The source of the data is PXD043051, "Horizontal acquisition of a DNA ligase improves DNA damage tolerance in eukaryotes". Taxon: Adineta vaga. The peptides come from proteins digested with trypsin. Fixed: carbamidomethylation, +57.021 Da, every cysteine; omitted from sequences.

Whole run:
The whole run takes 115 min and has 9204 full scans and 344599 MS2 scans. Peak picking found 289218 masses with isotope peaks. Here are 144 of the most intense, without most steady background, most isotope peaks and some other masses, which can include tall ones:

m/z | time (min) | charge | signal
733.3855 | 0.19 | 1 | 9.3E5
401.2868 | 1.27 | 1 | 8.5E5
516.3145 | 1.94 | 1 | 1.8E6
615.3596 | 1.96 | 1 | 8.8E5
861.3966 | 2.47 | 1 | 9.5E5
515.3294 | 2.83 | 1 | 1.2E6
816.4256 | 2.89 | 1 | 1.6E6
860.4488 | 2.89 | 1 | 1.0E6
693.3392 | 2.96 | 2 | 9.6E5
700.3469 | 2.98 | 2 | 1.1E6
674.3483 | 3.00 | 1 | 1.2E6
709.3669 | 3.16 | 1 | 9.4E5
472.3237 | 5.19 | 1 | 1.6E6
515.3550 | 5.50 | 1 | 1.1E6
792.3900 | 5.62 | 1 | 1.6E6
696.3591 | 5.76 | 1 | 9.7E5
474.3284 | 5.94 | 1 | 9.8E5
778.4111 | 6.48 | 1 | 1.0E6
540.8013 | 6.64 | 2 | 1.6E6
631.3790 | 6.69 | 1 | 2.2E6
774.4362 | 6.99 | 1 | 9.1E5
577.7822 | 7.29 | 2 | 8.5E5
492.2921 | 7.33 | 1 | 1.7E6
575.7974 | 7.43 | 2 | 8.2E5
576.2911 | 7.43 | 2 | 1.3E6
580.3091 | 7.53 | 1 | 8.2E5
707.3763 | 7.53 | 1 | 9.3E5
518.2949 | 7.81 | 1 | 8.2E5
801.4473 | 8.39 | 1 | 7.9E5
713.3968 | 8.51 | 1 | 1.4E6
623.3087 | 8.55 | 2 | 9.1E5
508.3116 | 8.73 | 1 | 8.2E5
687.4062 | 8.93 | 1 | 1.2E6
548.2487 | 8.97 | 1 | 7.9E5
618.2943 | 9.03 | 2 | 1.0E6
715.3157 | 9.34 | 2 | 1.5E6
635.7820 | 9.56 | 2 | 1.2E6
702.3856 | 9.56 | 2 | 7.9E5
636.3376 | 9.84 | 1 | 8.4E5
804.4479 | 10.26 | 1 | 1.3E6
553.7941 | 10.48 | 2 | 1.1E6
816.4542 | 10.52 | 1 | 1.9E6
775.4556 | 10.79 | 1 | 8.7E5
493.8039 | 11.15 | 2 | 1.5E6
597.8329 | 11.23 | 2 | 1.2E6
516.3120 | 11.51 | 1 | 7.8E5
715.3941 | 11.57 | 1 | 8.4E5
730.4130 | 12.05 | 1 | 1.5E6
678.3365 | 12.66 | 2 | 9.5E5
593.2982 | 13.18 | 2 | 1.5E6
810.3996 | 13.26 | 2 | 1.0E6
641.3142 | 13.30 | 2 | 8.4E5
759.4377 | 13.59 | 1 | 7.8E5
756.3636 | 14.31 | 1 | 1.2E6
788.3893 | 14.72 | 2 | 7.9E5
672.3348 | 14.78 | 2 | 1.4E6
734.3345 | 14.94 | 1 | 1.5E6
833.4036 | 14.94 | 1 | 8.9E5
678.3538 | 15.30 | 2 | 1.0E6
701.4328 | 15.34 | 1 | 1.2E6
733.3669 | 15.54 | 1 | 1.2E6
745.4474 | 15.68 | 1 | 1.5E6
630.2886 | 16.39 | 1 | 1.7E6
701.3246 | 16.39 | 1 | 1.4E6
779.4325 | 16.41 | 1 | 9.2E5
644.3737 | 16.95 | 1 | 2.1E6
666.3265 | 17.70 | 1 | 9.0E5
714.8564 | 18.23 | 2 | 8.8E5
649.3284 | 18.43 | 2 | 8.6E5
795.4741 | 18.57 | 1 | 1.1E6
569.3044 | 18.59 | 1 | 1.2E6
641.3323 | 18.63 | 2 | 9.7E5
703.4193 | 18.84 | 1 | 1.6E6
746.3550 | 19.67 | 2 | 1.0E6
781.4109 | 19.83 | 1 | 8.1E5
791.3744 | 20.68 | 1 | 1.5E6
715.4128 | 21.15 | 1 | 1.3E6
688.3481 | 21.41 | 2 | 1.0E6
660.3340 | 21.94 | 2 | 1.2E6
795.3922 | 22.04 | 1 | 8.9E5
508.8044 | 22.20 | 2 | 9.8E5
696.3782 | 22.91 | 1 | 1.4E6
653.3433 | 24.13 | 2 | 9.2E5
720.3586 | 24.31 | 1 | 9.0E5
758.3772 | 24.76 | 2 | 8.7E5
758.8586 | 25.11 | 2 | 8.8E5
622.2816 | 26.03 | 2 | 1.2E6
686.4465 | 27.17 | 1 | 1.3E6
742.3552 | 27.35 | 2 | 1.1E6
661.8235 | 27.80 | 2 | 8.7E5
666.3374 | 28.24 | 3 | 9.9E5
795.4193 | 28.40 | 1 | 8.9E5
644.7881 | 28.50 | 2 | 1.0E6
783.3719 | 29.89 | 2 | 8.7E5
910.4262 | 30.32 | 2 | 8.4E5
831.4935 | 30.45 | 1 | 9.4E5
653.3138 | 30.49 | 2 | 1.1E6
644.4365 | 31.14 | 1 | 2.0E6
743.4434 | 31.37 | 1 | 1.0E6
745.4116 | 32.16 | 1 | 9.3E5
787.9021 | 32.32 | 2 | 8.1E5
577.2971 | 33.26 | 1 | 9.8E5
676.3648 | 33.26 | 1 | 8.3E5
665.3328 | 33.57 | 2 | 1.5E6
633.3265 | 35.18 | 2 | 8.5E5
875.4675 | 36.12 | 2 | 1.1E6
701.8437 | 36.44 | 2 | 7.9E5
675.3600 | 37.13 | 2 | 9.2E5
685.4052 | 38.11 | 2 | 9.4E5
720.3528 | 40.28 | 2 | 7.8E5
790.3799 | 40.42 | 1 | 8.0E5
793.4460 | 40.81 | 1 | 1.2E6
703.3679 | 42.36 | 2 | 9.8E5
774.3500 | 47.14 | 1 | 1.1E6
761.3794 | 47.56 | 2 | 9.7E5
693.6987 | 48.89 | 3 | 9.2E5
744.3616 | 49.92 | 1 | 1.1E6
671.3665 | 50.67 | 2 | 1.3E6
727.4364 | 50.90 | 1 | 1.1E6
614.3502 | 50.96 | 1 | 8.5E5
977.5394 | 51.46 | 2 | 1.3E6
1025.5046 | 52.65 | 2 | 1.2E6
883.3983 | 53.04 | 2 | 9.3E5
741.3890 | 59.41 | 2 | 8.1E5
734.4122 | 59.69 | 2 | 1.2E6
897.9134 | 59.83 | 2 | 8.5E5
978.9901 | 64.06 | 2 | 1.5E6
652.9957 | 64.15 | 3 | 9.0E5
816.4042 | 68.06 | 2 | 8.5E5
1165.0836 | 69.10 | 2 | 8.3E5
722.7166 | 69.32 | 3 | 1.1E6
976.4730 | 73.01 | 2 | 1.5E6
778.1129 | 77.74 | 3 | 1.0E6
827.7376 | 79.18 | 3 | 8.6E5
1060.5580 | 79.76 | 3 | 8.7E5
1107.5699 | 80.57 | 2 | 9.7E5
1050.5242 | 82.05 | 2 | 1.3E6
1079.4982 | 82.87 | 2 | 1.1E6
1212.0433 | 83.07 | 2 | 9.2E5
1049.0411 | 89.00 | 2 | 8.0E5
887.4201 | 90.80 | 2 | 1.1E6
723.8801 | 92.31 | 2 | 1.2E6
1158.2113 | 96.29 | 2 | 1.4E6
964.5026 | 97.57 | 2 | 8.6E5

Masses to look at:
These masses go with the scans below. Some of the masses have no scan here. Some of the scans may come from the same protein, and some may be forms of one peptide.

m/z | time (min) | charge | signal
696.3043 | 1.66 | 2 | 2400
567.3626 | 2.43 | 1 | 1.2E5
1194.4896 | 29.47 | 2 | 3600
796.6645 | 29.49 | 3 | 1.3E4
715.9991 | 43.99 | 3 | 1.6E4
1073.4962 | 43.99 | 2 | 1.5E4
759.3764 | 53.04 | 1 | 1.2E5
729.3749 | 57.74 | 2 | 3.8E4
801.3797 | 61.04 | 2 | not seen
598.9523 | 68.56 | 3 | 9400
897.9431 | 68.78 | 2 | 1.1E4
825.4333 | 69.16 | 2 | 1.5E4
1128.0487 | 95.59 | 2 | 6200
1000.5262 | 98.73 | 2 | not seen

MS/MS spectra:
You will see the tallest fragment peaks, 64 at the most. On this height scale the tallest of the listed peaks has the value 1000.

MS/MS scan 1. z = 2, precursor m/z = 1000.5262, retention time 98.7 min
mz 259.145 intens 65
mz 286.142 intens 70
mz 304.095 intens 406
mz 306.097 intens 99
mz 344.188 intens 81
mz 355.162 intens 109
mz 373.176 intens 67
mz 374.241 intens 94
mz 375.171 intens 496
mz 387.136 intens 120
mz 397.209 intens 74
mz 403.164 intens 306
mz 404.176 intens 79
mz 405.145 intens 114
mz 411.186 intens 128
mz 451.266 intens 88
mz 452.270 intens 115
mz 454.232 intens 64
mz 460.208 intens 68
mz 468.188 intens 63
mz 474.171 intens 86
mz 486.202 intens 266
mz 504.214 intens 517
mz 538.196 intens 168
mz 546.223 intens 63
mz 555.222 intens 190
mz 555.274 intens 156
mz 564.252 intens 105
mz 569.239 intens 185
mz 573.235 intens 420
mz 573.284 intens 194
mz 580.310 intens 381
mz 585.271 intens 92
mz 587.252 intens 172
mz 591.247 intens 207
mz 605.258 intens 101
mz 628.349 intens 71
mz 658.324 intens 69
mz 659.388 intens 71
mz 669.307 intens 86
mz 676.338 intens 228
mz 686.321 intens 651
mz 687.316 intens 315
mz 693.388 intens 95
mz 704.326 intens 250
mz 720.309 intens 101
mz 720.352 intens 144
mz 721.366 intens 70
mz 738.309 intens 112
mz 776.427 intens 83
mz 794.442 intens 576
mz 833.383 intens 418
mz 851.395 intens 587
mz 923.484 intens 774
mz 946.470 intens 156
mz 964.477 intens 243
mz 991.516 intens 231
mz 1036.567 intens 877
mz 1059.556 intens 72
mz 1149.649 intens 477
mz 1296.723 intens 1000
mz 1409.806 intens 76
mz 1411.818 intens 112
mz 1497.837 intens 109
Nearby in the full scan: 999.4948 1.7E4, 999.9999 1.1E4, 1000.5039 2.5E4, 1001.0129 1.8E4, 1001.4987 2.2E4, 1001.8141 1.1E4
Interpretation: MGDVTSIFILETLELYR
Estimated probability: 0.99
Explained peaks:
mz 259.145 intens 65 "n/a"
mz 286.142 intens 70 "n/a"
mz 304.095 intens 406 "b3"
mz 306.097 intens 99 "n/a"
mz 344.188 intens 81 "n/a"
mz 355.162 intens 109 "n/a"
mz 373.176 intens 67 "n/a"
mz 374.241 intens 94 "int IFI"
mz 375.171 intens 496 "a4"
mz 387.136 intens 120 "n/a"
mz 397.209 intens 74 "n/a"
mz 403.164 intens 306 "b4"
mz 404.176 intens 79 "n/a"
mz 405.145 intens 114 "n/a"
mz 411.186 intens 128 "n/a"
mz 451.266 intens 88 "y3"
mz 452.270 intens 115 "n/a"
mz 454.232 intens 64 "n/a"
mz 460.208 intens 68 "n/a"
mz 468.188 intens 63 "n/a"
mz 474.171 intens 86 "n/a"
mz 486.202 intens 266 "b5-H2O"
mz 504.214 intens 517 "b5"
mz 538.196 intens 168 "n/a"
mz 546.223 intens 63 "n/a"
mz 555.222 intens 190 "n/a"
mz 555.274 intens 156 "n/a"
mz 564.252 intens 105 "n/a"
mz 569.239 intens 185 "n/a"
mz 573.235 intens 420 "b6-H2O"
mz 573.284 intens 194 "n/a"
mz 580.310 intens 381 "y4"
mz 585.271 intens 92 "n/a"
mz 587.252 intens 172 "n/a"
mz 591.247 intens 207 "b6"
mz 605.258 intens 101 "n/a"
mz 628.349 intens 71 "n/a"
mz 658.324 intens 69 "n/a"
mz 659.388 intens 71 "n/a"
mz 669.307 intens 86 "n/a"
mz 676.338 intens 228 "n/a"
mz 686.321 intens 651 "b7-H2O"
mz 687.316 intens 315 "n/a"
mz 693.388 intens 95 "y5"
mz 704.326 intens 250 "b7"
mz 720.309 intens 101 "n/a"
mz 720.352 intens 144 "n/a"
mz 721.366 intens 70 "n/a"
mz 738.309 intens 112 "n/a"
mz 776.427 intens 83 "y6-H2O"
mz 794.442 intens 576 "y6"
mz 833.383 intens 418 "b8-H2O"
mz 851.395 intens 587 "b8"
mz 923.484 intens 774 "y7"
mz 946.470 intens 156 "b9-H2O"
mz 964.477 intens 243 "b9"
mz 991.516 intens 231 "precursor-H2O²⁺"
mz 1036.567 intens 877 "y8"
mz 1059.556 intens 72 "b10-H2O"
mz 1149.649 intens 477 "y9"
mz 1296.723 intens 1000 "y10"
mz 1409.806 intens 76 "y11"
mz 1411.818 intens 112 "n/a"
mz 1497.837 intens 109 "n/a"

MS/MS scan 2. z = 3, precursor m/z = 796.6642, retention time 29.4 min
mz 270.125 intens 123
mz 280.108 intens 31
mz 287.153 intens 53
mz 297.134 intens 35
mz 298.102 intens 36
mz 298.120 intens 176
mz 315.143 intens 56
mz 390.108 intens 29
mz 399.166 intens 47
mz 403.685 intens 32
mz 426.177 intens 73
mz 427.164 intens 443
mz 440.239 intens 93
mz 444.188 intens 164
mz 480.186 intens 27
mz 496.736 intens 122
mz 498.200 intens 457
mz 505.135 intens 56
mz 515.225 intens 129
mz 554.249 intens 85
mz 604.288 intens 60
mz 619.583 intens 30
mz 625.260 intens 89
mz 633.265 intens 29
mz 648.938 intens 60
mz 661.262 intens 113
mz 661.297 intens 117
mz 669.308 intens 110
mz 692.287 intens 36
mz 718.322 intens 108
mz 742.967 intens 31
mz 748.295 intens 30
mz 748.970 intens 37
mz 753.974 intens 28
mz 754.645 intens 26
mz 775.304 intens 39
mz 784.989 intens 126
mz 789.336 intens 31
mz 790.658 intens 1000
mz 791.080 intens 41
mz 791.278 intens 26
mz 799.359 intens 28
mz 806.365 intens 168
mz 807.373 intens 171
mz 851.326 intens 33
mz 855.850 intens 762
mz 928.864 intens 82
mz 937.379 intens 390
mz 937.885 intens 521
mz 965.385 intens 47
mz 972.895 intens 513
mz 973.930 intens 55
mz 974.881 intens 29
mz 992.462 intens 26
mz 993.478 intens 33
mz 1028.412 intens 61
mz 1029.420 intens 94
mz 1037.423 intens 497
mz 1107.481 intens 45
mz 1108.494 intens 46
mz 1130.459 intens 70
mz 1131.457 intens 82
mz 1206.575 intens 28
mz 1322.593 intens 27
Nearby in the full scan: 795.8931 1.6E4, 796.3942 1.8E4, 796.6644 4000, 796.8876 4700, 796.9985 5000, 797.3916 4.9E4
Interpretation: QWEAYDCNDVDSVHNDHQR
Estimated probability: 0.99
Explained peaks:
mz 270.125 intens 123 "n/a"
mz 280.108 intens 31 "n/a"
mz 287.153 intens 53 "a2"
mz 297.134 intens 35 "b2-H2O"
mz 298.102 intens 36 "n/a"
mz 298.120 intens 176 "b2-NH3"
mz 315.143 intens 56 "b2"
mz 390.108 intens 29 "int DCN"
mz 399.166 intens 47 "n/a"
mz 403.685 intens 32 "y6²⁺"
mz 426.177 intens 73 "b3-H2O"
mz 427.164 intens 443 "b3-NH3"
mz 440.239 intens 93 "y3"
mz 444.188 intens 164 "b3"
mz 480.186 intens 27 "n/a"
mz 496.736 intens 122 "y8²⁺"
mz 498.200 intens 457 "b4-NH3"
mz 505.135 intens 56 "int DCND"
mz 515.225 intens 129 "b4"
mz 554.249 intens 85 "y9²⁺"
mz 604.288 intens 60 "n/a"
mz 619.583 intens 30 "n/a"
mz 625.260 intens 89 "n/a"
mz 633.265 intens 29 "n/a"
mz 648.938 intens 60 "y16³⁺"
mz 661.262 intens 113 "b5-NH3"
mz 661.297 intens 117 "y11²⁺"
mz 669.308 intens 110 "y5"
mz 692.287 intens 36 "n/a"
mz 718.322 intens 108 "y12²⁺"
mz 742.967 intens 31 "n/a"
mz 748.295 intens 30 "n/a"
mz 748.970 intens 37 "n/a"
mz 753.974 intens 28 "y18³⁺"
mz 754.645 intens 26 "n/a"
mz 775.304 intens 39 "b6-H2O"
mz 784.989 intens 126 "n/a"
mz 789.336 intens 31 "y6-NH3"
mz 790.658 intens 1000 "precursor-H2O³⁺"
mz 791.080 intens 41 "n/a"
mz 791.278 intens 26 "n/a"
mz 799.359 intens 28 "n/a"
mz 806.365 intens 168 "y6"
mz 807.373 intens 171 "y6 13C"
mz 851.326 intens 33 "b14-H2O²⁺"
mz 855.850 intens 762 "y14²⁺"
mz 928.864 intens 82 "y15-NH3²⁺"
mz 937.379 intens 390 "y15²⁺"
mz 937.885 intens 521 "y15²⁺ 13C"
mz 965.385 intens 47 "n/a"
mz 972.895 intens 513 "y16²⁺"
mz 973.930 intens 55 "n/a"
mz 974.881 intens 29 "b16²⁺"
mz 992.462 intens 26 "y8"
mz 993.478 intens 33 "n/a"
mz 1028.412 intens 61 "y17-H2O²⁺"
mz 1029.420 intens 94 "n/a"
mz 1037.423 intens 497 "y17²⁺"
mz 1107.481 intens 45 "y9"
mz 1108.494 intens 46 "y9 13C"
mz 1130.459 intens 70 "y18²⁺"
mz 1131.457 intens 82 "n/a"
mz 1206.575 intens 28 "y10"
mz 1322.593 intens 27 "n/a"

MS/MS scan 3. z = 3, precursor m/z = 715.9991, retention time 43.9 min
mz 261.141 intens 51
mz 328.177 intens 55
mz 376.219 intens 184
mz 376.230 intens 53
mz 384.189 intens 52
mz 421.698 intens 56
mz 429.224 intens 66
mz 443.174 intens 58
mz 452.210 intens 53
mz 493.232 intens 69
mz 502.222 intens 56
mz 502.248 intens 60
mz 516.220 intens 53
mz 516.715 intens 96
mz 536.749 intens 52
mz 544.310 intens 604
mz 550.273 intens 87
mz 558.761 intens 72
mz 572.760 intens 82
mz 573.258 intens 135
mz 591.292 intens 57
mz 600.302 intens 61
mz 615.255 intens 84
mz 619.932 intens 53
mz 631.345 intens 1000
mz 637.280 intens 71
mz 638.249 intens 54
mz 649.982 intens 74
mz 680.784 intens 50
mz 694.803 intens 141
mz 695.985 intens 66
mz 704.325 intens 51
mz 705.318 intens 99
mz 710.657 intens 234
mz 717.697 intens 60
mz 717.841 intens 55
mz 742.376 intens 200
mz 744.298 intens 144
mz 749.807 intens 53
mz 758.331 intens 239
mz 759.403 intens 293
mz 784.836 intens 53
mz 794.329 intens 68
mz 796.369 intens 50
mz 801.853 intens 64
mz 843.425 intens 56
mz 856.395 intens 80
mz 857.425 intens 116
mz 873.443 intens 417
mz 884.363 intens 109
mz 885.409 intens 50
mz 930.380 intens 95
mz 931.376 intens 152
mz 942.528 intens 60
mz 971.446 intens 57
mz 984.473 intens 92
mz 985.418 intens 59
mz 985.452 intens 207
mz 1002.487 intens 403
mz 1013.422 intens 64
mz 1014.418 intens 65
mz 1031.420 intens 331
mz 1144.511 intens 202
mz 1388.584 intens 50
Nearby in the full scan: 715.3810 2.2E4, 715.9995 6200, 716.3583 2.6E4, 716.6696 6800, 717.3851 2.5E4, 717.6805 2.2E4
Interpretation: GDGTFHEWTIENQSPATGAK
Estimated probability: 0.99
Explained peaks:
mz 261.141 intens 51 "n/a"
mz 328.177 intens 55 "n/a"
mz 376.219 intens 184 "y4"
mz 376.230 intens 53 "n/a"
mz 384.189 intens 52 "int QSPA"
mz 421.698 intens 56 "n/a"
mz 429.224 intens 66 "n/a"
mz 443.174 intens 58 "n/a"
mz 452.210 intens 53 "n/a"
mz 493.232 intens 69 "y10-NH3²⁺"
mz 502.222 intens 56 "n/a"
mz 502.248 intens 60 "n/a"
mz 516.220 intens 53 "b9²⁺"
mz 516.715 intens 96 "n/a"
mz 536.749 intens 52 "n/a"
mz 544.310 intens 604 "y6"
mz 550.273 intens 87 "n/a"
mz 558.761 intens 72 "n/a"
mz 572.760 intens 82 "b10²⁺"
mz 573.258 intens 135 "n/a"
mz 591.292 intens 57 "n/a"
mz 600.302 intens 61 "y12-NH3²⁺"
mz 615.255 intens 84 "b6"
mz 619.932 intens 53 "n/a"
mz 631.345 intens 1000 "y7"
mz 637.280 intens 71 "b11²⁺"
mz 638.249 intens 54 "n/a"
mz 649.982 intens 74 "n/a"
mz 680.784 intens 50 "n/a"
mz 694.803 intens 141 "n/a"
mz 695.985 intens 66 "n/a"
mz 704.325 intens 51 "n/a"
mz 705.318 intens 99 "n/a"
mz 710.657 intens 234 "n/a"
mz 717.697 intens 60 "n/a"
mz 717.841 intens 55 "n/a"
mz 742.376 intens 200 "y8-NH3"
mz 744.298 intens 144 "b7"
mz 749.807 intens 53 "n/a"
mz 758.331 intens 239 "b13²⁺"
mz 759.403 intens 293 "y8"
mz 784.836 intens 53 "n/a"
mz 794.329 intens 68 "n/a"
mz 796.369 intens 50 "n/a"
mz 801.853 intens 64 "b14²⁺"
mz 843.425 intens 56 "n/a"
mz 856.395 intens 80 "n/a"
mz 857.425 intens 116 "n/a"
mz 873.443 intens 417 "y9"
mz 884.363 intens 109 "n/a"
mz 885.409 intens 50 "n/a"
mz 930.380 intens 95 "b8"
mz 931.376 intens 152 "n/a"
mz 942.528 intens 60 "n/a"
mz 971.446 intens 57 "n/a"
mz 984.473 intens 92 "y10-H2O"
mz 985.418 intens 59 "n/a"
mz 985.452 intens 207 "y10-NH3"
mz 1002.487 intens 403 "y10"
mz 1013.422 intens 64 "b9-H2O"
mz 1014.418 intens 65 "b9-H2O 13C"
mz 1031.420 intens 331 "b9"
mz 1144.511 intens 202 "b10"
mz 1388.584 intens 50 "n/a"

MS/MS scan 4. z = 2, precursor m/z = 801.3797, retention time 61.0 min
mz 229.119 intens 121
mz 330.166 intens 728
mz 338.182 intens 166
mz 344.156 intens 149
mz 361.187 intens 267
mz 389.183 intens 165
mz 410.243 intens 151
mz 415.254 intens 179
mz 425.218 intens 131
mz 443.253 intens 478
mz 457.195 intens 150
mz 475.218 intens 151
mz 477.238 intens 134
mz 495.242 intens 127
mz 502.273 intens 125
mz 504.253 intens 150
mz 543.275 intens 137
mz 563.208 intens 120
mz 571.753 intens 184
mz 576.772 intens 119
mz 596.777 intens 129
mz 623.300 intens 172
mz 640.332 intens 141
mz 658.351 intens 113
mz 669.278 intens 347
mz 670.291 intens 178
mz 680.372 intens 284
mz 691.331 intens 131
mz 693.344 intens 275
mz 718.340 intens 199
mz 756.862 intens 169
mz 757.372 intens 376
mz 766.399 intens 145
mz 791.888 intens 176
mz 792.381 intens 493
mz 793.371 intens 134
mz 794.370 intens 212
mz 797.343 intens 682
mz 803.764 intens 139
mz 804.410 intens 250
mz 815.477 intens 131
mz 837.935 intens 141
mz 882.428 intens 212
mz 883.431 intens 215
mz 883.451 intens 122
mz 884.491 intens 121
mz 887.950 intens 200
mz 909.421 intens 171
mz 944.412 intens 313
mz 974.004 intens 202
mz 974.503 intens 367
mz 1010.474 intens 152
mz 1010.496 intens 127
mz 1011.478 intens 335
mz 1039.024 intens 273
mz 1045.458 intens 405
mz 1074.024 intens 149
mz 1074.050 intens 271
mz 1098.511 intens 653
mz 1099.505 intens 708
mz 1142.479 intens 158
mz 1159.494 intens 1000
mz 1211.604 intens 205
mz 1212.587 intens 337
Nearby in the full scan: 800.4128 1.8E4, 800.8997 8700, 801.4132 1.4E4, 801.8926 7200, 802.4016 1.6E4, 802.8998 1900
Interpretation: TDLINTFQEDYSR
Estimated probability: 0.99
Explained peaks:
mz 229.119 intens 121 "n/a"
mz 330.166 intens 728 "b3"
mz 338.182 intens 166 "n/a"
mz 344.156 intens 149 "n/a"
mz 361.187 intens 267 "n/a"
mz 389.183 intens 165 "n/a"
mz 410.243 intens 151 "n/a"
mz 415.254 intens 179 "a4"
mz 425.218 intens 131 "y3"
mz 443.253 intens 478 "b4"
mz 457.195 intens 150 "n/a"
mz 475.218 intens 151 "n/a"
mz 477.238 intens 134 "n/a"
mz 495.242 intens 127 "n/a"
mz 502.273 intens 125 "n/a"
mz 504.253 intens 150 "n/a"
mz 543.275 intens 137 "n/a"
mz 563.208 intens 120 "n/a"
mz 571.753 intens 184 "y9-NH3²⁺"
mz 576.772 intens 119 "n/a"
mz 596.777 intens 129 "n/a"
mz 623.300 intens 172 "n/a"
mz 640.332 intens 141 "b6-H2O"
mz 658.351 intens 113 "b6"
mz 669.278 intens 347 "y5"
mz 670.291 intens 178 "n/a"
mz 680.372 intens 284 "n/a"
mz 691.331 intens 131 "n/a"
mz 693.344 intens 275 "y11²⁺"
mz 718.340 intens 199 "n/a"
mz 756.862 intens 169 "n/a"
mz 757.372 intens 376 "n/a"
mz 766.399 intens 145 "n/a"
mz 791.888 intens 176 "n/a"
mz 792.381 intens 493 "precursor-H2O²⁺"
mz 793.371 intens 134 "n/a"
mz 794.370 intens 212 "n/a"
mz 797.343 intens 682 "y6"
mz 803.764 intens 139 "n/a"
mz 804.410 intens 250 "n/a"
mz 815.477 intens 131 "n/a"
mz 837.935 intens 141 "n/a"
mz 882.428 intens 212 "n/a"
mz 883.431 intens 215 "n/a"
mz 883.451 intens 122 "n/a"
mz 884.491 intens 121 "n/a"
mz 887.950 intens 200 "n/a"
mz 909.421 intens 171 "n/a"
mz 944.412 intens 313 "y7"
mz 974.004 intens 202 "n/a"
mz 974.503 intens 367 "n/a"
mz 1010.474 intens 152 "n/a"
mz 1010.496 intens 127 "n/a"
mz 1011.478 intens 335 "n/a"
mz 1039.024 intens 273 "n/a"
mz 1045.458 intens 405 "y8"
mz 1074.024 intens 149 "n/a"
mz 1074.050 intens 271 "n/a"
mz 1098.511 intens 653 "n/a"
mz 1099.505 intens 708 "n/a"
mz 1142.479 intens 158 "y9-NH3"
mz 1159.494 intens 1000 "y9"
mz 1211.604 intens 205 "n/a"
mz 1212.587 intens 337 "n/a"

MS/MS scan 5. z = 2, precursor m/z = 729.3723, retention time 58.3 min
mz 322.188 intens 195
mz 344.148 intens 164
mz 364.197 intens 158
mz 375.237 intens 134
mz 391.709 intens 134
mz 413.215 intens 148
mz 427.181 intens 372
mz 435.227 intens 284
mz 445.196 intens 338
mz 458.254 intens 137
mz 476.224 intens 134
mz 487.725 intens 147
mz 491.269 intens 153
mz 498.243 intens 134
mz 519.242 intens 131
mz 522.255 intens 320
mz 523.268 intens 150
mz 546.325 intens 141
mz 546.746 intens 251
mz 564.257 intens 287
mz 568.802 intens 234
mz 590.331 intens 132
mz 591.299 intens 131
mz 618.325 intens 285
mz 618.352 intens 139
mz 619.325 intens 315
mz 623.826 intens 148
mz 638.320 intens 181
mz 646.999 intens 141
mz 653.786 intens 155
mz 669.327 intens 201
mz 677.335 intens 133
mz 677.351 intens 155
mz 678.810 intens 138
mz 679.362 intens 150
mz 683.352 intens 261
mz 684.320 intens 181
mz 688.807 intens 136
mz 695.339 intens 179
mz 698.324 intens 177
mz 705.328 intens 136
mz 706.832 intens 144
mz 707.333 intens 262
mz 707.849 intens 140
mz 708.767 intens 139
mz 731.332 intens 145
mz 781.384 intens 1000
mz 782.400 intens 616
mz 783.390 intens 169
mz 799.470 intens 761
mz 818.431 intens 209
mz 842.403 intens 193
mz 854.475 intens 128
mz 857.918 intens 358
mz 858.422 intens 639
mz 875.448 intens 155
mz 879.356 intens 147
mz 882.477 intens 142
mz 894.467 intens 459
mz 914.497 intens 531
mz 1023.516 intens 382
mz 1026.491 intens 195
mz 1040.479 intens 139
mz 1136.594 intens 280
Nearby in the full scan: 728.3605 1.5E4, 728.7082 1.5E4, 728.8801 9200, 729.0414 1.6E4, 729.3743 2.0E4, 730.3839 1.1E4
Interpretation: ASYLEIYNESIR
Estimated probability: 0.99
Explained peaks:
mz 322.188 intens 195 "n/a"
mz 344.148 intens 164 "n/a"
mz 364.197 intens 158 "n/a"
mz 375.237 intens 134 "y3"
mz 391.709 intens 134 "n/a"
mz 413.215 intens 148 "n/a"
mz 427.181 intens 372 "n/a"
mz 435.227 intens 284 "b4"
mz 445.196 intens 338 "n/a"
mz 458.254 intens 137 "n/a"
mz 476.224 intens 134 "n/a"
mz 487.725 intens 147 "n/a"
mz 491.269 intens 153 "n/a"
mz 498.243 intens 134 "n/a"
mz 519.242 intens 131 "n/a"
mz 522.255 intens 320 "n/a"
mz 523.268 intens 150 "n/a"
mz 546.325 intens 141 "n/a"
mz 546.746 intens 251 "n/a"
mz 564.257 intens 287 "b5"
mz 568.802 intens 234 "y9²⁺"
mz 590.331 intens 132 "n/a"
mz 591.299 intens 131 "n/a"
mz 618.325 intens 285 "y5"
mz 618.352 intens 139 "n/a"
mz 619.325 intens 315 "n/a"
mz 623.826 intens 148 "n/a"
mz 638.320 intens 181 "n/a"
mz 646.999 intens 141 "n/a"
mz 653.786 intens 155 "n/a"
mz 669.327 intens 201 "n/a"
mz 677.335 intens 133 "n/a"
mz 677.351 intens 155 "b6"
mz 678.810 intens 138 "n/a"
mz 679.362 intens 150 "n/a"
mz 683.352 intens 261 "n/a"
mz 684.320 intens 181 "n/a"
mz 688.807 intens 136 "n/a"
mz 695.339 intens 179 "n/a"
mz 698.324 intens 177 "n/a"
mz 705.328 intens 136 "n/a"
mz 706.832 intens 144 "n/a"
mz 707.333 intens 262 "n/a"
mz 707.849 intens 140 "n/a"
mz 708.767 intens 139 "n/a"
mz 731.332 intens 145 "n/a"
mz 781.384 intens 1000 "y6"
mz 782.400 intens 616 "n/a"
mz 783.390 intens 169 "n/a"
mz 799.470 intens 761 "n/a"
mz 818.431 intens 209 "n/a"
mz 842.403 intens 193 "n/a"
mz 854.475 intens 128 "n/a"
mz 857.918 intens 358 "n/a"
mz 858.422 intens 639 "n/a"
mz 875.448 intens 155 "n/a"
mz 879.356 intens 147 "n/a"
mz 882.477 intens 142 "n/a"
mz 894.467 intens 459 "y7"
mz 914.497 intens 531 "n/a"
mz 1023.516 intens 382 "y8"
mz 1026.491 intens 195 "n/a"
mz 1040.479 intens 139 "n/a"
mz 1136.594 intens 280 "y9"

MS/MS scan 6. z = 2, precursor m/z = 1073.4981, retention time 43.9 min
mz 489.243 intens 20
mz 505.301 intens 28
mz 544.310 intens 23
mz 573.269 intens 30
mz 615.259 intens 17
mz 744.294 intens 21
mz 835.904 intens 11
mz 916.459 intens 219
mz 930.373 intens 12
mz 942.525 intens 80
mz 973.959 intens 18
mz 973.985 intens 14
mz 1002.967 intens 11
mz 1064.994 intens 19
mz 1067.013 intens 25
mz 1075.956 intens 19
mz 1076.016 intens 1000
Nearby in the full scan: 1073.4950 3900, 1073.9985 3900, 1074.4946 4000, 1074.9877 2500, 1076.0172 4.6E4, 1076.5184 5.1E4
The same neutral mass as scan 3, in a different charge state and at about the same time. Recurring here: that scan's b6, b7, b8 and y6.
Interpretation: GDGTFHEWTIENQSPATGAK
Estimated probability: 0.60
Explained peaks:
mz 489.243 intens 20 "n/a"
mz 505.301 intens 28 "n/a"
mz 544.310 intens 23 "y6"
mz 573.269 intens 30 "n/a"
mz 615.259 intens 17 "b6"
mz 744.294 intens 21 "b7"
mz 835.904 intens 11 "n/a"
mz 916.459 intens 219 "n/a"
mz 930.373 intens 12 "b8"
mz 942.525 intens 80 "n/a"
mz 973.959 intens 18 "n/a"
mz 973.985 intens 14 "n/a"
mz 1002.967 intens 11 "n/a"
mz 1064.994 intens 19 "precursor-NH3²⁺"
mz 1067.013 intens 25 "n/a"
mz 1075.956 intens 19 "n/a"
mz 1076.016 intens 1000 "n/a"

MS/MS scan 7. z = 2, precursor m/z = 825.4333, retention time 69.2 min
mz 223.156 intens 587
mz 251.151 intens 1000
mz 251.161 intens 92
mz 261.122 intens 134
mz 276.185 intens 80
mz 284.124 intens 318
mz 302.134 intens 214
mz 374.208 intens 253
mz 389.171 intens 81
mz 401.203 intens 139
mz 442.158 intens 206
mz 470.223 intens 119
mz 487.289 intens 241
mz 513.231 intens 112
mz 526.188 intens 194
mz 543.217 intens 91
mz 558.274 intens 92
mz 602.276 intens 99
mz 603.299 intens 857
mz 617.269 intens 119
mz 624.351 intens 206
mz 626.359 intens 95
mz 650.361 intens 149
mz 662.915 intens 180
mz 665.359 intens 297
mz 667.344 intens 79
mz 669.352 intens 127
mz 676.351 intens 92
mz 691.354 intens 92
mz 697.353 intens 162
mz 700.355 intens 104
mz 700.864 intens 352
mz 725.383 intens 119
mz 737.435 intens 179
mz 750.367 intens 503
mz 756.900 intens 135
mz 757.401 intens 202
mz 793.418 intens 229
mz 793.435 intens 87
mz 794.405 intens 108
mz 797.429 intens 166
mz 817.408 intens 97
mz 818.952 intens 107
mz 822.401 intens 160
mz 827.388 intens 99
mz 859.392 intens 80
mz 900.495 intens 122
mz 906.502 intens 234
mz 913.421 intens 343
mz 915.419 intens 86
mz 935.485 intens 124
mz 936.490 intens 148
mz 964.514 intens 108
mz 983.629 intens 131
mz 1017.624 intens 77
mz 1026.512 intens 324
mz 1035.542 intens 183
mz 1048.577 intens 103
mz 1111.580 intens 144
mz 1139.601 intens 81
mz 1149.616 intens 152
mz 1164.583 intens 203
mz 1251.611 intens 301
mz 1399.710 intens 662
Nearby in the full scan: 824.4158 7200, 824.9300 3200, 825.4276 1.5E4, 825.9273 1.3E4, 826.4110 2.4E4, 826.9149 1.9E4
Interpretation: HLPYILYFPETEK
Estimated probability: 0.70
Alternatives: HIPYILYFPETEK, probability 0.30
Explained peaks (best match):
mz 223.156 intens 587 "a2"
mz 251.151 intens 1000 "b2"
mz 251.161 intens 92 "n/a"
mz 261.122 intens 134 "int PY"
mz 276.185 intens 80 "n/a"
mz 284.124 intens 318 "n/a"
mz 302.134 intens 214 "n/a"
mz 374.208 intens 253 "int LPY"
mz 389.171 intens 81 "n/a"
mz 401.203 intens 139 "n/a"
mz 442.158 intens 206 "n/a"
mz 470.223 intens 119 "n/a"
mz 487.289 intens 241 "int LPYI"
mz 513.231 intens 112 "n/a"
mz 526.188 intens 194 "n/a"
mz 543.217 intens 91 "n/a"
mz 558.274 intens 92 "n/a"
mz 602.276 intens 99 "n/a"
mz 603.299 intens 857 "y5"
mz 617.269 intens 119 "n/a"
mz 624.351 intens 206 "b5"
mz 626.359 intens 95 "n/a"
mz 650.361 intens 149 "n/a"
mz 662.915 intens 180 "n/a"
mz 665.359 intens 297 "n/a"
mz 667.344 intens 79 "n/a"
mz 669.352 intens 127 "n/a"
mz 676.351 intens 92 "n/a"
mz 691.354 intens 92 "y11-H2O²⁺"
mz 697.353 intens 162 "n/a"
mz 700.355 intens 104 "y11²⁺"
mz 700.864 intens 352 "n/a"
mz 725.383 intens 119 "n/a"
mz 737.435 intens 179 "b6"
mz 750.367 intens 503 "y6"
mz 756.900 intens 135 "y12²⁺"
mz 757.401 intens 202 "y12²⁺ 13C"
mz 793.418 intens 229 "n/a"
mz 793.435 intens 87 "n/a"
mz 794.405 intens 108 "n/a"
mz 797.429 intens 166 "n/a"
mz 817.408 intens 97 "n/a"
mz 818.952 intens 107 "n/a"
mz 822.401 intens 160 "n/a"
mz 827.388 intens 99 "n/a"
mz 859.392 intens 80 "n/a"
mz 900.495 intens 122 "b7"
mz 906.502 intens 234 "n/a"
mz 913.421 intens 343 "y7"
mz 915.419 intens 86 "n/a"
mz 935.485 intens 124 "n/a"
mz 936.490 intens 148 "n/a"
mz 964.514 intens 108 "n/a"
mz 983.629 intens 131 "n/a"
mz 1017.624 intens 77 "n/a"
mz 1026.512 intens 324 "y8"
mz 1035.542 intens 183 "n/a"
mz 1048.577 intens 103 "n/a"
mz 1111.580 intens 144 "n/a"
mz 1139.601 intens 81 "y9"
mz 1149.616 intens 152 "n/a"
mz 1164.583 intens 203 "n/a"
mz 1251.611 intens 301 "n/a"
mz 1399.710 intens 662 "y11"

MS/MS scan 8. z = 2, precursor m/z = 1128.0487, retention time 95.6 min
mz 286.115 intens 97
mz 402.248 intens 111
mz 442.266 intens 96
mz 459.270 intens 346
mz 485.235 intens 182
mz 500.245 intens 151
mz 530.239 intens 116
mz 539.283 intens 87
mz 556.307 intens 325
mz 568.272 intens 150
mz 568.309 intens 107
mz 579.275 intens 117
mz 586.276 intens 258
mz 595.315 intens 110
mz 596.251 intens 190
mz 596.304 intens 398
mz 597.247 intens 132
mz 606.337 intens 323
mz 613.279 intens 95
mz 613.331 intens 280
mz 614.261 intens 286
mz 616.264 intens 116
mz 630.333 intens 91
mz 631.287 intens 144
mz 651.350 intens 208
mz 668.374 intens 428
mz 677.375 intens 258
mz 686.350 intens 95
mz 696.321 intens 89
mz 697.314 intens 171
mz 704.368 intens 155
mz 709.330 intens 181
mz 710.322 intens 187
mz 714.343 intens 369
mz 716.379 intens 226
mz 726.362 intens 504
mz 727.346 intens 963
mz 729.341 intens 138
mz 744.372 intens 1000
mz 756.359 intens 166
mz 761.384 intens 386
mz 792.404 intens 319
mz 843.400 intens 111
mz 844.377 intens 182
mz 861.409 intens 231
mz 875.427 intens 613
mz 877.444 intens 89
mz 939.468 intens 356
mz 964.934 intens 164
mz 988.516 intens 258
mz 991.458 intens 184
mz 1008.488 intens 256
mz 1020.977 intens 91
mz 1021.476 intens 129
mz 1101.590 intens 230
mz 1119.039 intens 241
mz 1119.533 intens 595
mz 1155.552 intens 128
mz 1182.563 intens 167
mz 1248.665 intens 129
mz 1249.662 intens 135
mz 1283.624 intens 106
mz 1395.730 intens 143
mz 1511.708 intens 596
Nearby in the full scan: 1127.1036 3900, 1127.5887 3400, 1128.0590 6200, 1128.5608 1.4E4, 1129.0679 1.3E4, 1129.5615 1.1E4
Interpretation: ITLNNGMPMTGWFDAFGLNR
Estimated probability: 0.99
Explained peaks:
mz 286.115 intens 97 "int NNG"
mz 402.248 intens 111 "y3"
mz 442.266 intens 96 "b4"
mz 459.270 intens 346 "y4"
mz 485.235 intens 182 "n/a"
mz 500.245 intens 151 "n/a"
mz 530.239 intens 116 "n/a"
mz 539.283 intens 87 "b5-NH3"
mz 556.307 intens 325 "b5"
mz 568.272 intens 150 "n/a"
mz 568.309 intens 107 "n/a"
mz 579.275 intens 117 "n/a"
mz 586.276 intens 258 "n/a"
mz 595.315 intens 110 "b6-H2O"
mz 596.251 intens 190 "n/a"
mz 596.304 intens 398 "b6-NH3"
mz 597.247 intens 132 "n/a"
mz 606.337 intens 323 "y5"
mz 613.279 intens 95 "n/a"
mz 613.331 intens 280 "b6"
mz 614.261 intens 286 "n/a"
mz 616.264 intens 116 "n/a"
mz 630.333 intens 91 "n/a"
mz 631.287 intens 144 "n/a"
mz 651.350 intens 208 "n/a"
mz 668.374 intens 428 "n/a"
mz 677.375 intens 258 "y6"
mz 686.350 intens 95 "n/a"
mz 696.321 intens 89 "n/a"
mz 697.314 intens 171 "n/a"
mz 704.368 intens 155 "n/a"
mz 709.330 intens 181 "n/a"
mz 710.322 intens 187 "n/a"
mz 714.343 intens 369 "n/a"
mz 716.379 intens 226 "a7"
mz 726.362 intens 504 "b7-H2O"
mz 727.346 intens 963 "b7-NH3"
mz 729.341 intens 138 "n/a"
mz 744.372 intens 1000 "b7"
mz 756.359 intens 166 "y13²⁺"
mz 761.384 intens 386 "n/a"
mz 792.404 intens 319 "y7"
mz 843.400 intens 111 "n/a"
mz 844.377 intens 182 "n/a"
mz 861.409 intens 231 "n/a"
mz 875.427 intens 613 "n/a"
mz 877.444 intens 89 "n/a"
mz 939.468 intens 356 "y8"
mz 964.934 intens 164 "n/a"
mz 988.516 intens 258 "n/a"
mz 991.458 intens 184 "n/a"
mz 1008.488 intens 256 "n/a"
mz 1020.977 intens 91 "y18²⁺"
mz 1021.476 intens 129 "y18²⁺ 13C"
mz 1101.590 intens 230 "n/a"
mz 1119.039 intens 241 "precursor-H2O²⁺"
mz 1119.533 intens 595 "precursor-NH3²⁺"
mz 1155.552 intens 128 "n/a"
mz 1182.563 intens 167 "y10"
mz 1248.665 intens 129 "n/a"
mz 1249.662 intens 135 "n/a"
mz 1283.624 intens 106 "y11"
mz 1395.730 intens 143 "n/a"
mz 1511.708 intens 596 "y13"
Probably mixed in: AVANETGAFFFLINGPEIMSK [z=2] - b5 = 485.24 | y6 = 704.37 | b8 = 714.34 | y7 = 761.38 | b9 = 861.41 | y8 = 875.43 | y9 = 988.52 | b11 = 1155.55 | y11 = 1248.67 | y12 = 1395.73

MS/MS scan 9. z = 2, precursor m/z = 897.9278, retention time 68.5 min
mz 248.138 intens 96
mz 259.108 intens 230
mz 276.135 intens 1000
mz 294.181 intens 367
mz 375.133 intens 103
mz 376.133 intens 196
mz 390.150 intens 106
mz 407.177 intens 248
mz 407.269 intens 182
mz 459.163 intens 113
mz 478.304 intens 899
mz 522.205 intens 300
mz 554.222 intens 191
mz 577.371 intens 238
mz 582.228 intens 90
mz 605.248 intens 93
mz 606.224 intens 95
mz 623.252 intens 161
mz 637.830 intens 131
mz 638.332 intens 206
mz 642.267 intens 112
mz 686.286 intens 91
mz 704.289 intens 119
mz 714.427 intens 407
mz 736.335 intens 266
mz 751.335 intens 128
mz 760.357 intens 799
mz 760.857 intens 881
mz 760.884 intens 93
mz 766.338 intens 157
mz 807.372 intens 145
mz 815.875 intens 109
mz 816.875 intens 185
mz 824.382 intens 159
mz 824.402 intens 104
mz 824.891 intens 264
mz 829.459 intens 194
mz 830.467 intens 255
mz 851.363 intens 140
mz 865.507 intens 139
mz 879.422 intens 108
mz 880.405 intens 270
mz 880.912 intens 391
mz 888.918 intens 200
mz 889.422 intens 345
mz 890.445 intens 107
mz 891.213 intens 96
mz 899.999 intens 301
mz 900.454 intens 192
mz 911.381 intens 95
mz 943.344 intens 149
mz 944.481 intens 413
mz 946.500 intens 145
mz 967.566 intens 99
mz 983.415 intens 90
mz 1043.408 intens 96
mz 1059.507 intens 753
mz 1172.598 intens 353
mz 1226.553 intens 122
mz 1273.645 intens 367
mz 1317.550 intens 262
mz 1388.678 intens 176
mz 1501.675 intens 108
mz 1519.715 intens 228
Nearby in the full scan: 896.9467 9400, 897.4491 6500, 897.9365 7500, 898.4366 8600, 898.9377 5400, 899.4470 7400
Interpretation: FQMDTLDDDHVALFK
Estimated probability: 0.75
Explained peaks:
mz 248.138 intens 96 "a2"
mz 259.108 intens 230 "b2-NH3"
mz 276.135 intens 1000 "b2"
mz 294.181 intens 367 "y2"
mz 375.133 intens 103 "int QMD"
mz 376.133 intens 196 "n/a"
mz 390.150 intens 106 "b3-NH3"
mz 407.177 intens 248 "b3"
mz 407.269 intens 182 "y3"
mz 459.163 intens 113 "n/a"
mz 478.304 intens 899 "y4"
mz 522.205 intens 300 "b4"
mz 554.222 intens 191 "n/a"
mz 577.371 intens 238 "y5"
mz 582.228 intens 90 "n/a"
mz 605.248 intens 93 "b5-H2O"
mz 606.224 intens 95 "b5-NH3"
mz 623.252 intens 161 "b5"
mz 637.830 intens 131 "n/a"
mz 638.332 intens 206 "n/a"
mz 642.267 intens 112 "n/a"
mz 686.286 intens 91 "b12-NH3²⁺"
mz 704.289 intens 119 "n/a"
mz 714.427 intens 407 "y6"
mz 736.335 intens 266 "b6"
mz 751.335 intens 128 "b13²⁺"
mz 760.357 intens 799 "y13²⁺"
mz 760.857 intens 881 "y13²⁺ 13C"
mz 760.884 intens 93 "n/a"
mz 766.338 intens 157 "n/a"
mz 807.372 intens 145 "n/a"
mz 815.875 intens 109 "b14-H2O²⁺"
mz 816.875 intens 185 "n/a"
mz 824.382 intens 159 "y14²⁺"
mz 824.402 intens 104 "n/a"
mz 824.891 intens 264 "n/a"
mz 829.459 intens 194 "y7"
mz 830.467 intens 255 "n/a"
mz 851.363 intens 140 "b7"
mz 865.507 intens 139 "n/a"
mz 879.422 intens 108 "n/a"
mz 880.405 intens 270 "n/a"
mz 880.912 intens 391 "n/a"
mz 888.918 intens 200 "precursor-H2O²⁺"
mz 889.422 intens 345 "precursor-NH3²⁺"
mz 890.445 intens 107 "n/a"
mz 891.213 intens 96 "n/a"
mz 899.999 intens 301 "n/a"
mz 900.454 intens 192 "n/a"
mz 911.381 intens 95 "n/a"
mz 943.344 intens 149 "n/a"
mz 944.481 intens 413 "y8"
mz 946.500 intens 145 "n/a"
mz 967.566 intens 99 "n/a"
mz 983.415 intens 90 "n/a"
mz 1043.408 intens 96 "n/a"
mz 1059.507 intens 753 "y9"
mz 1172.598 intens 353 "y10"
mz 1226.553 intens 122 "n/a"
mz 1273.645 intens 367 "y11"
mz 1317.550 intens 262 "b11"
mz 1388.678 intens 176 "y12"
mz 1501.675 intens 108 "b13"
mz 1519.715 intens 228 "y13"

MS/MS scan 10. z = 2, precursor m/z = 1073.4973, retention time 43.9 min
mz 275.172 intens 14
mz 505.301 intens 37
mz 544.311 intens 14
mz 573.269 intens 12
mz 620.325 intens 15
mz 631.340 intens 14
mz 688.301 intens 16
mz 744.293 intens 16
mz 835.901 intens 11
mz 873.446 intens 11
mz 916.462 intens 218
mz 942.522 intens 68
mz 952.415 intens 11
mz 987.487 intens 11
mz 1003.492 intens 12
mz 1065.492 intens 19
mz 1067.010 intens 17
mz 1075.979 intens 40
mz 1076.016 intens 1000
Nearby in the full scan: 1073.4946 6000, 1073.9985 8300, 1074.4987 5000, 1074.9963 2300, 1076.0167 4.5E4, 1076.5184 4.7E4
The same neutral mass as scan 3, in a different charge state and at about the same time. The peaks in common include that scan's b7, y6, y7 and y9.
Interpretation: GDGTFHEWTIENQSPATGAK
Estimated probability: 0.90
Explained peaks:
mz 275.172 intens 14 "y3"
mz 505.301 intens 37 "n/a"
mz 544.311 intens 14 "y6"
mz 573.269 intens 12 "n/a"
mz 620.325 intens 15 "n/a"
mz 631.340 intens 14 "y7"
mz 688.301 intens 16 "n/a"
mz 744.293 intens 16 "b7"
mz 835.901 intens 11 "n/a"
mz 873.446 intens 11 "y9"
mz 916.462 intens 218 "n/a"
mz 942.522 intens 68 "n/a"
mz 952.415 intens 11 "n/a"
mz 987.487 intens 11 "y18²⁺"
mz 1003.492 intens 12 "n/a"
mz 1065.492 intens 19 "n/a"
mz 1067.010 intens 17 "n/a"
mz 1075.979 intens 40 "n/a"
mz 1076.016 intens 1000 "n/a"

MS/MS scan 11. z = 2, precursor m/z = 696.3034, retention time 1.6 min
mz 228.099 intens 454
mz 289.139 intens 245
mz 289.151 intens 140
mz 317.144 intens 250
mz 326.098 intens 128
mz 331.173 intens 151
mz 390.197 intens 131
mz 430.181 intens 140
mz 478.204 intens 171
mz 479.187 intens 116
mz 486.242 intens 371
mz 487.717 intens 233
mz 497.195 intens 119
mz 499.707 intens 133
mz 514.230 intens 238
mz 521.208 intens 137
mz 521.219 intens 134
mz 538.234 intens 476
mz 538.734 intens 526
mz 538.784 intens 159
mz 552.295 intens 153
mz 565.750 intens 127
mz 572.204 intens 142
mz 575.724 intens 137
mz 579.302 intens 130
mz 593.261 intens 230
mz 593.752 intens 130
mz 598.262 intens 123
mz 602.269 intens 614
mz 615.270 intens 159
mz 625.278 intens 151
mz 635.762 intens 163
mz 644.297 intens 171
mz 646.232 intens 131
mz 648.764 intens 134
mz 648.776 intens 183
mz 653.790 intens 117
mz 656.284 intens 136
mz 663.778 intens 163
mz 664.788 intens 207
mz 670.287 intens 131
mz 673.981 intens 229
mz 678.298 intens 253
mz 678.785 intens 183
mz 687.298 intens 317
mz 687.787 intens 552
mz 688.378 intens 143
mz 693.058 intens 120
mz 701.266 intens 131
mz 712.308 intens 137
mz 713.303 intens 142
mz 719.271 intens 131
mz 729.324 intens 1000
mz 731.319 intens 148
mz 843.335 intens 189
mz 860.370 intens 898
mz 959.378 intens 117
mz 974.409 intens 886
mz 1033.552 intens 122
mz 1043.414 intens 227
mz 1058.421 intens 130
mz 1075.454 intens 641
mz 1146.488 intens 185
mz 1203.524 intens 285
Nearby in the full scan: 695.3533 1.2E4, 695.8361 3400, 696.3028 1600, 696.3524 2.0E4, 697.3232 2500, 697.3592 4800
Interpretation: STGATNMNEHSSR
Estimated probability: 0.99
Explained peaks:
mz 228.099 intens 454 "b3-H2O"
mz 289.139 intens 245 "n/a"
mz 289.151 intens 140 "a4"
mz 317.144 intens 250 "b4"
mz 326.098 intens 128 "n/a"
mz 331.173 intens 151 "y3-H2O"
mz 390.197 intens 131 "n/a"
mz 430.181 intens 140 "n/a"
mz 478.204 intens 171 "n/a"
mz 479.187 intens 116 "y8-NH3²⁺"
mz 486.242 intens 371 "y4"
mz 487.717 intens 233 "y8²⁺"
mz 497.195 intens 119 "n/a"
mz 499.707 intens 133 "n/a"
mz 514.230 intens 238 "b6-H2O"
mz 521.208 intens 137 "n/a"
mz 521.219 intens 134 "n/a"
mz 538.234 intens 476 "y9²⁺"
mz 538.734 intens 526 "y9²⁺ 13C"
mz 538.784 intens 159 "n/a"
mz 552.295 intens 153 "n/a"
mz 565.750 intens 127 "n/a"
mz 572.204 intens 142 "n/a"
mz 575.724 intens 137 "n/a"
mz 579.302 intens 130 "n/a"
mz 593.261 intens 230 "y11-H2O²⁺"
mz 593.752 intens 130 "y11-NH3²⁺"
mz 598.262 intens 123 "y5-NH3"
mz 602.269 intens 614 "y11²⁺"
mz 615.270 intens 159 "n/a"
mz 625.278 intens 151 "n/a"
mz 635.762 intens 163 "n/a"
mz 644.297 intens 171 "n/a"
mz 646.232 intens 131 "n/a"
mz 648.764 intens 134 "n/a"
mz 648.776 intens 183 "n/a"
mz 653.790 intens 117 "n/a"
mz 656.284 intens 136 "n/a"
mz 663.778 intens 163 "n/a"
mz 664.788 intens 207 "n/a"
mz 670.287 intens 131 "n/a"
mz 673.981 intens 229 "n/a"
mz 678.298 intens 253 "n/a"
mz 678.785 intens 183 "n/a"
mz 687.298 intens 317 "precursor-H2O²⁺"
mz 687.787 intens 552 "precursor-NH3²⁺"
mz 688.378 intens 143 "n/a"
mz 693.058 intens 120 "n/a"
mz 701.266 intens 131 "n/a"
mz 712.308 intens 137 "y6-NH3"
mz 713.303 intens 142 "n/a"
mz 719.271 intens 131 "n/a"
mz 729.324 intens 1000 "y6"
mz 731.319 intens 148 "n/a"
mz 843.335 intens 189 "y7-NH3"
mz 860.370 intens 898 "y7"
mz 959.378 intens 117 "n/a"
mz 974.409 intens 886 "y8"
mz 1033.552 intens 122 "n/a"
mz 1043.414 intens 227 "b10"
mz 1058.421 intens 130 "y9-NH3"
mz 1075.454 intens 641 "y9"
mz 1146.488 intens 185 "y10"
mz 1203.524 intens 285 "y11"

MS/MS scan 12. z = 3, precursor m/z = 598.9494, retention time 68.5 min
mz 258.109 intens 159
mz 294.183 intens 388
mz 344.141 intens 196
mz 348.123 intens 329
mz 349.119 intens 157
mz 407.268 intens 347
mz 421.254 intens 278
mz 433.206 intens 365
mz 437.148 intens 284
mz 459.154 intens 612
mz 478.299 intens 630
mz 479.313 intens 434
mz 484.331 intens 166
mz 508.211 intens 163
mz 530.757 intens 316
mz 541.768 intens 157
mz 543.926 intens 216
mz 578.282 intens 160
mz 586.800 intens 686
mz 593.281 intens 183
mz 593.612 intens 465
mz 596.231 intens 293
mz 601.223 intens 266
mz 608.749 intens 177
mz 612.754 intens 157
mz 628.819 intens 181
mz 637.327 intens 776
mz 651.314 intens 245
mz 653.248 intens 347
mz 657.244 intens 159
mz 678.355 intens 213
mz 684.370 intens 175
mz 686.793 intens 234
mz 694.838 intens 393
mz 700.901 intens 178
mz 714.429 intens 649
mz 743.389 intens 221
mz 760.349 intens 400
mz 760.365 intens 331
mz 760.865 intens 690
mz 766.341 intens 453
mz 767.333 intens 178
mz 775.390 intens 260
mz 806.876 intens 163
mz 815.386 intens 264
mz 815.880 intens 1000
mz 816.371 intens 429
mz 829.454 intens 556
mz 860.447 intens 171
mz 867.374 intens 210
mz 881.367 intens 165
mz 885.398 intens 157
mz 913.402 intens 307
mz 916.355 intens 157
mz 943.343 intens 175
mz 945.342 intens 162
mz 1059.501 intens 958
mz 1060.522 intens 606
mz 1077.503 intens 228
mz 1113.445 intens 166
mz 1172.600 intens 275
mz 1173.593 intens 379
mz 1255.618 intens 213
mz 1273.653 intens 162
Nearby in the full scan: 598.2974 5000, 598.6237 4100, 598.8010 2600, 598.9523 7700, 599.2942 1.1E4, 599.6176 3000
Interpretation: FQMDTLDDDHVALFK
Estimated probability: 0.75
Explained peaks:
mz 258.109 intens 159 "n/a"
mz 294.183 intens 388 "y2"
mz 344.141 intens 196 "n/a"
mz 348.123 intens 329 "int MDT"
mz 349.119 intens 157 "n/a"
mz 407.268 intens 347 "y3"
mz 421.254 intens 278 "int HVAL"
mz 433.206 intens 365 "n/a"
mz 437.148 intens 284 "n/a"
mz 459.154 intens 612 "n/a"
mz 478.299 intens 630 "y4"
mz 479.313 intens 434 "n/a"
mz 484.331 intens 166 "n/a"
mz 508.211 intens 163 "n/a"
mz 530.757 intens 316 "n/a"
mz 541.768 intens 157 "n/a"
mz 543.926 intens 216 "n/a"
mz 578.282 intens 160 "y10-NH3²⁺"
mz 586.800 intens 686 "y10²⁺"
mz 593.281 intens 183 "precursor-NH3³⁺"
mz 593.612 intens 465 "n/a"
mz 596.231 intens 293 "n/a"
mz 601.223 intens 266 "b10-NH3²⁺"
mz 608.749 intens 177 "n/a"
mz 612.754 intens 157 "n/a"
mz 628.819 intens 181 "y11-NH3²⁺"
mz 637.327 intens 776 "y11²⁺"
mz 651.314 intens 245 "n/a"
mz 653.248 intens 347 "n/a"
mz 657.244 intens 159 "n/a"
mz 678.355 intens 213 "n/a"
mz 684.370 intens 175 "n/a"
mz 686.793 intens 234 "n/a"
mz 694.838 intens 393 "y12²⁺"
mz 700.901 intens 178 "n/a"
mz 714.429 intens 649 "y6"
mz 743.389 intens 221 "n/a"
mz 760.349 intens 400 "n/a"
mz 760.365 intens 331 "y13²⁺"
mz 760.865 intens 690 "n/a"
mz 766.341 intens 453 "n/a"
mz 767.333 intens 178 "n/a"
mz 775.390 intens 260 "n/a"
mz 806.876 intens 163 "n/a"
mz 815.386 intens 264 "y14-H2O²⁺"
mz 815.880 intens 1000 "y14-NH3²⁺"
mz 816.371 intens 429 "b14-NH3²⁺"
mz 829.454 intens 556 "y7"
mz 860.447 intens 171 "n/a"
mz 867.374 intens 210 "n/a"
mz 881.367 intens 165 "n/a"
mz 885.398 intens 157 "n/a"
mz 913.402 intens 307 "n/a"
mz 916.355 intens 157 "n/a"
mz 943.343 intens 175 "n/a"
mz 945.342 intens 162 "n/a"
mz 1059.501 intens 958 "y9"
mz 1060.522 intens 606 "n/a"
mz 1077.503 intens 228 "n/a"
mz 1113.445 intens 166 "n/a"
mz 1172.600 intens 275 "y10"
mz 1173.593 intens 379 "n/a"
mz 1255.618 intens 213 "y11-H2O"
mz 1273.653 intens 162 "y11"

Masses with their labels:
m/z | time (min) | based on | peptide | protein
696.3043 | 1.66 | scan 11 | STGATNMNEHSSR | Kinesin-like protein (A0A814NGZ2)
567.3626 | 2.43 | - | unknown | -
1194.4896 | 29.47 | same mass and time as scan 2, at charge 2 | QWEAYDCNDVDSVHNDHQR | a variant or close relative of Apple domain-containing protein (A0A814VBH4)
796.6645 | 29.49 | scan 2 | QWEAYDCNDVDSVHNDHQR | a variant or close relative of Apple domain-containing protein (A0A814VBH4)
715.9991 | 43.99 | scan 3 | GDGTFHEWTIENQSPATGAK | Apple domain-containing protein (A0A814VBH4)
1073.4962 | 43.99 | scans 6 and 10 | GDGTFHEWTIENQSPATGAK | Apple domain-containing protein (A0A814VBH4)
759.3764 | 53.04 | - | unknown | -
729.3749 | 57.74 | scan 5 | ASYLEIYNESIR | Kinesin-like protein (A0A814NGZ2)
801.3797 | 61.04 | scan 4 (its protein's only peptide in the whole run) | TDLINTFQEDYSR | TFIID subunit TAF5 NTD2 domain-containing protein (A0A814CX60) (rests on one peptide)
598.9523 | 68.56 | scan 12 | FQMDTLDDDHVALFK (uncertain) | -
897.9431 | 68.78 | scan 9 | FQMDTLDDDHVALFK (uncertain) | -
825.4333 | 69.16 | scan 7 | HLPYILYFPETEK (I or L uncertain) | Apple domain-containing protein (A0A814VBH4)
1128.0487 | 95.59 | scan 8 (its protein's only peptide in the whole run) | ITLNNGMPMTGWFDAFGLNR | palmitoyl-protein hydrolase (A0A813T9I5) (rests on one peptide)
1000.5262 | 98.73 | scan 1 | MGDVTSIFILETLELYR | Apple domain-containing protein (A0A814VBH4)

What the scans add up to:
- Scans 1, 2, 3, 7 and 10: 4 peptides of Apple domain-containing protein (EDS130_LOCUS24448, A0A814VBH4, Adineta ricciae) or of its close relatives. Scan 6 may belong here too.
- Scans 5 and 11: 2 peptides of Kinesin-like protein (QVE165_LOCUS19855, A0A814NGZ2, Adineta steineri). These scans cover residues 153-164 and 213-225 of its 753 residues.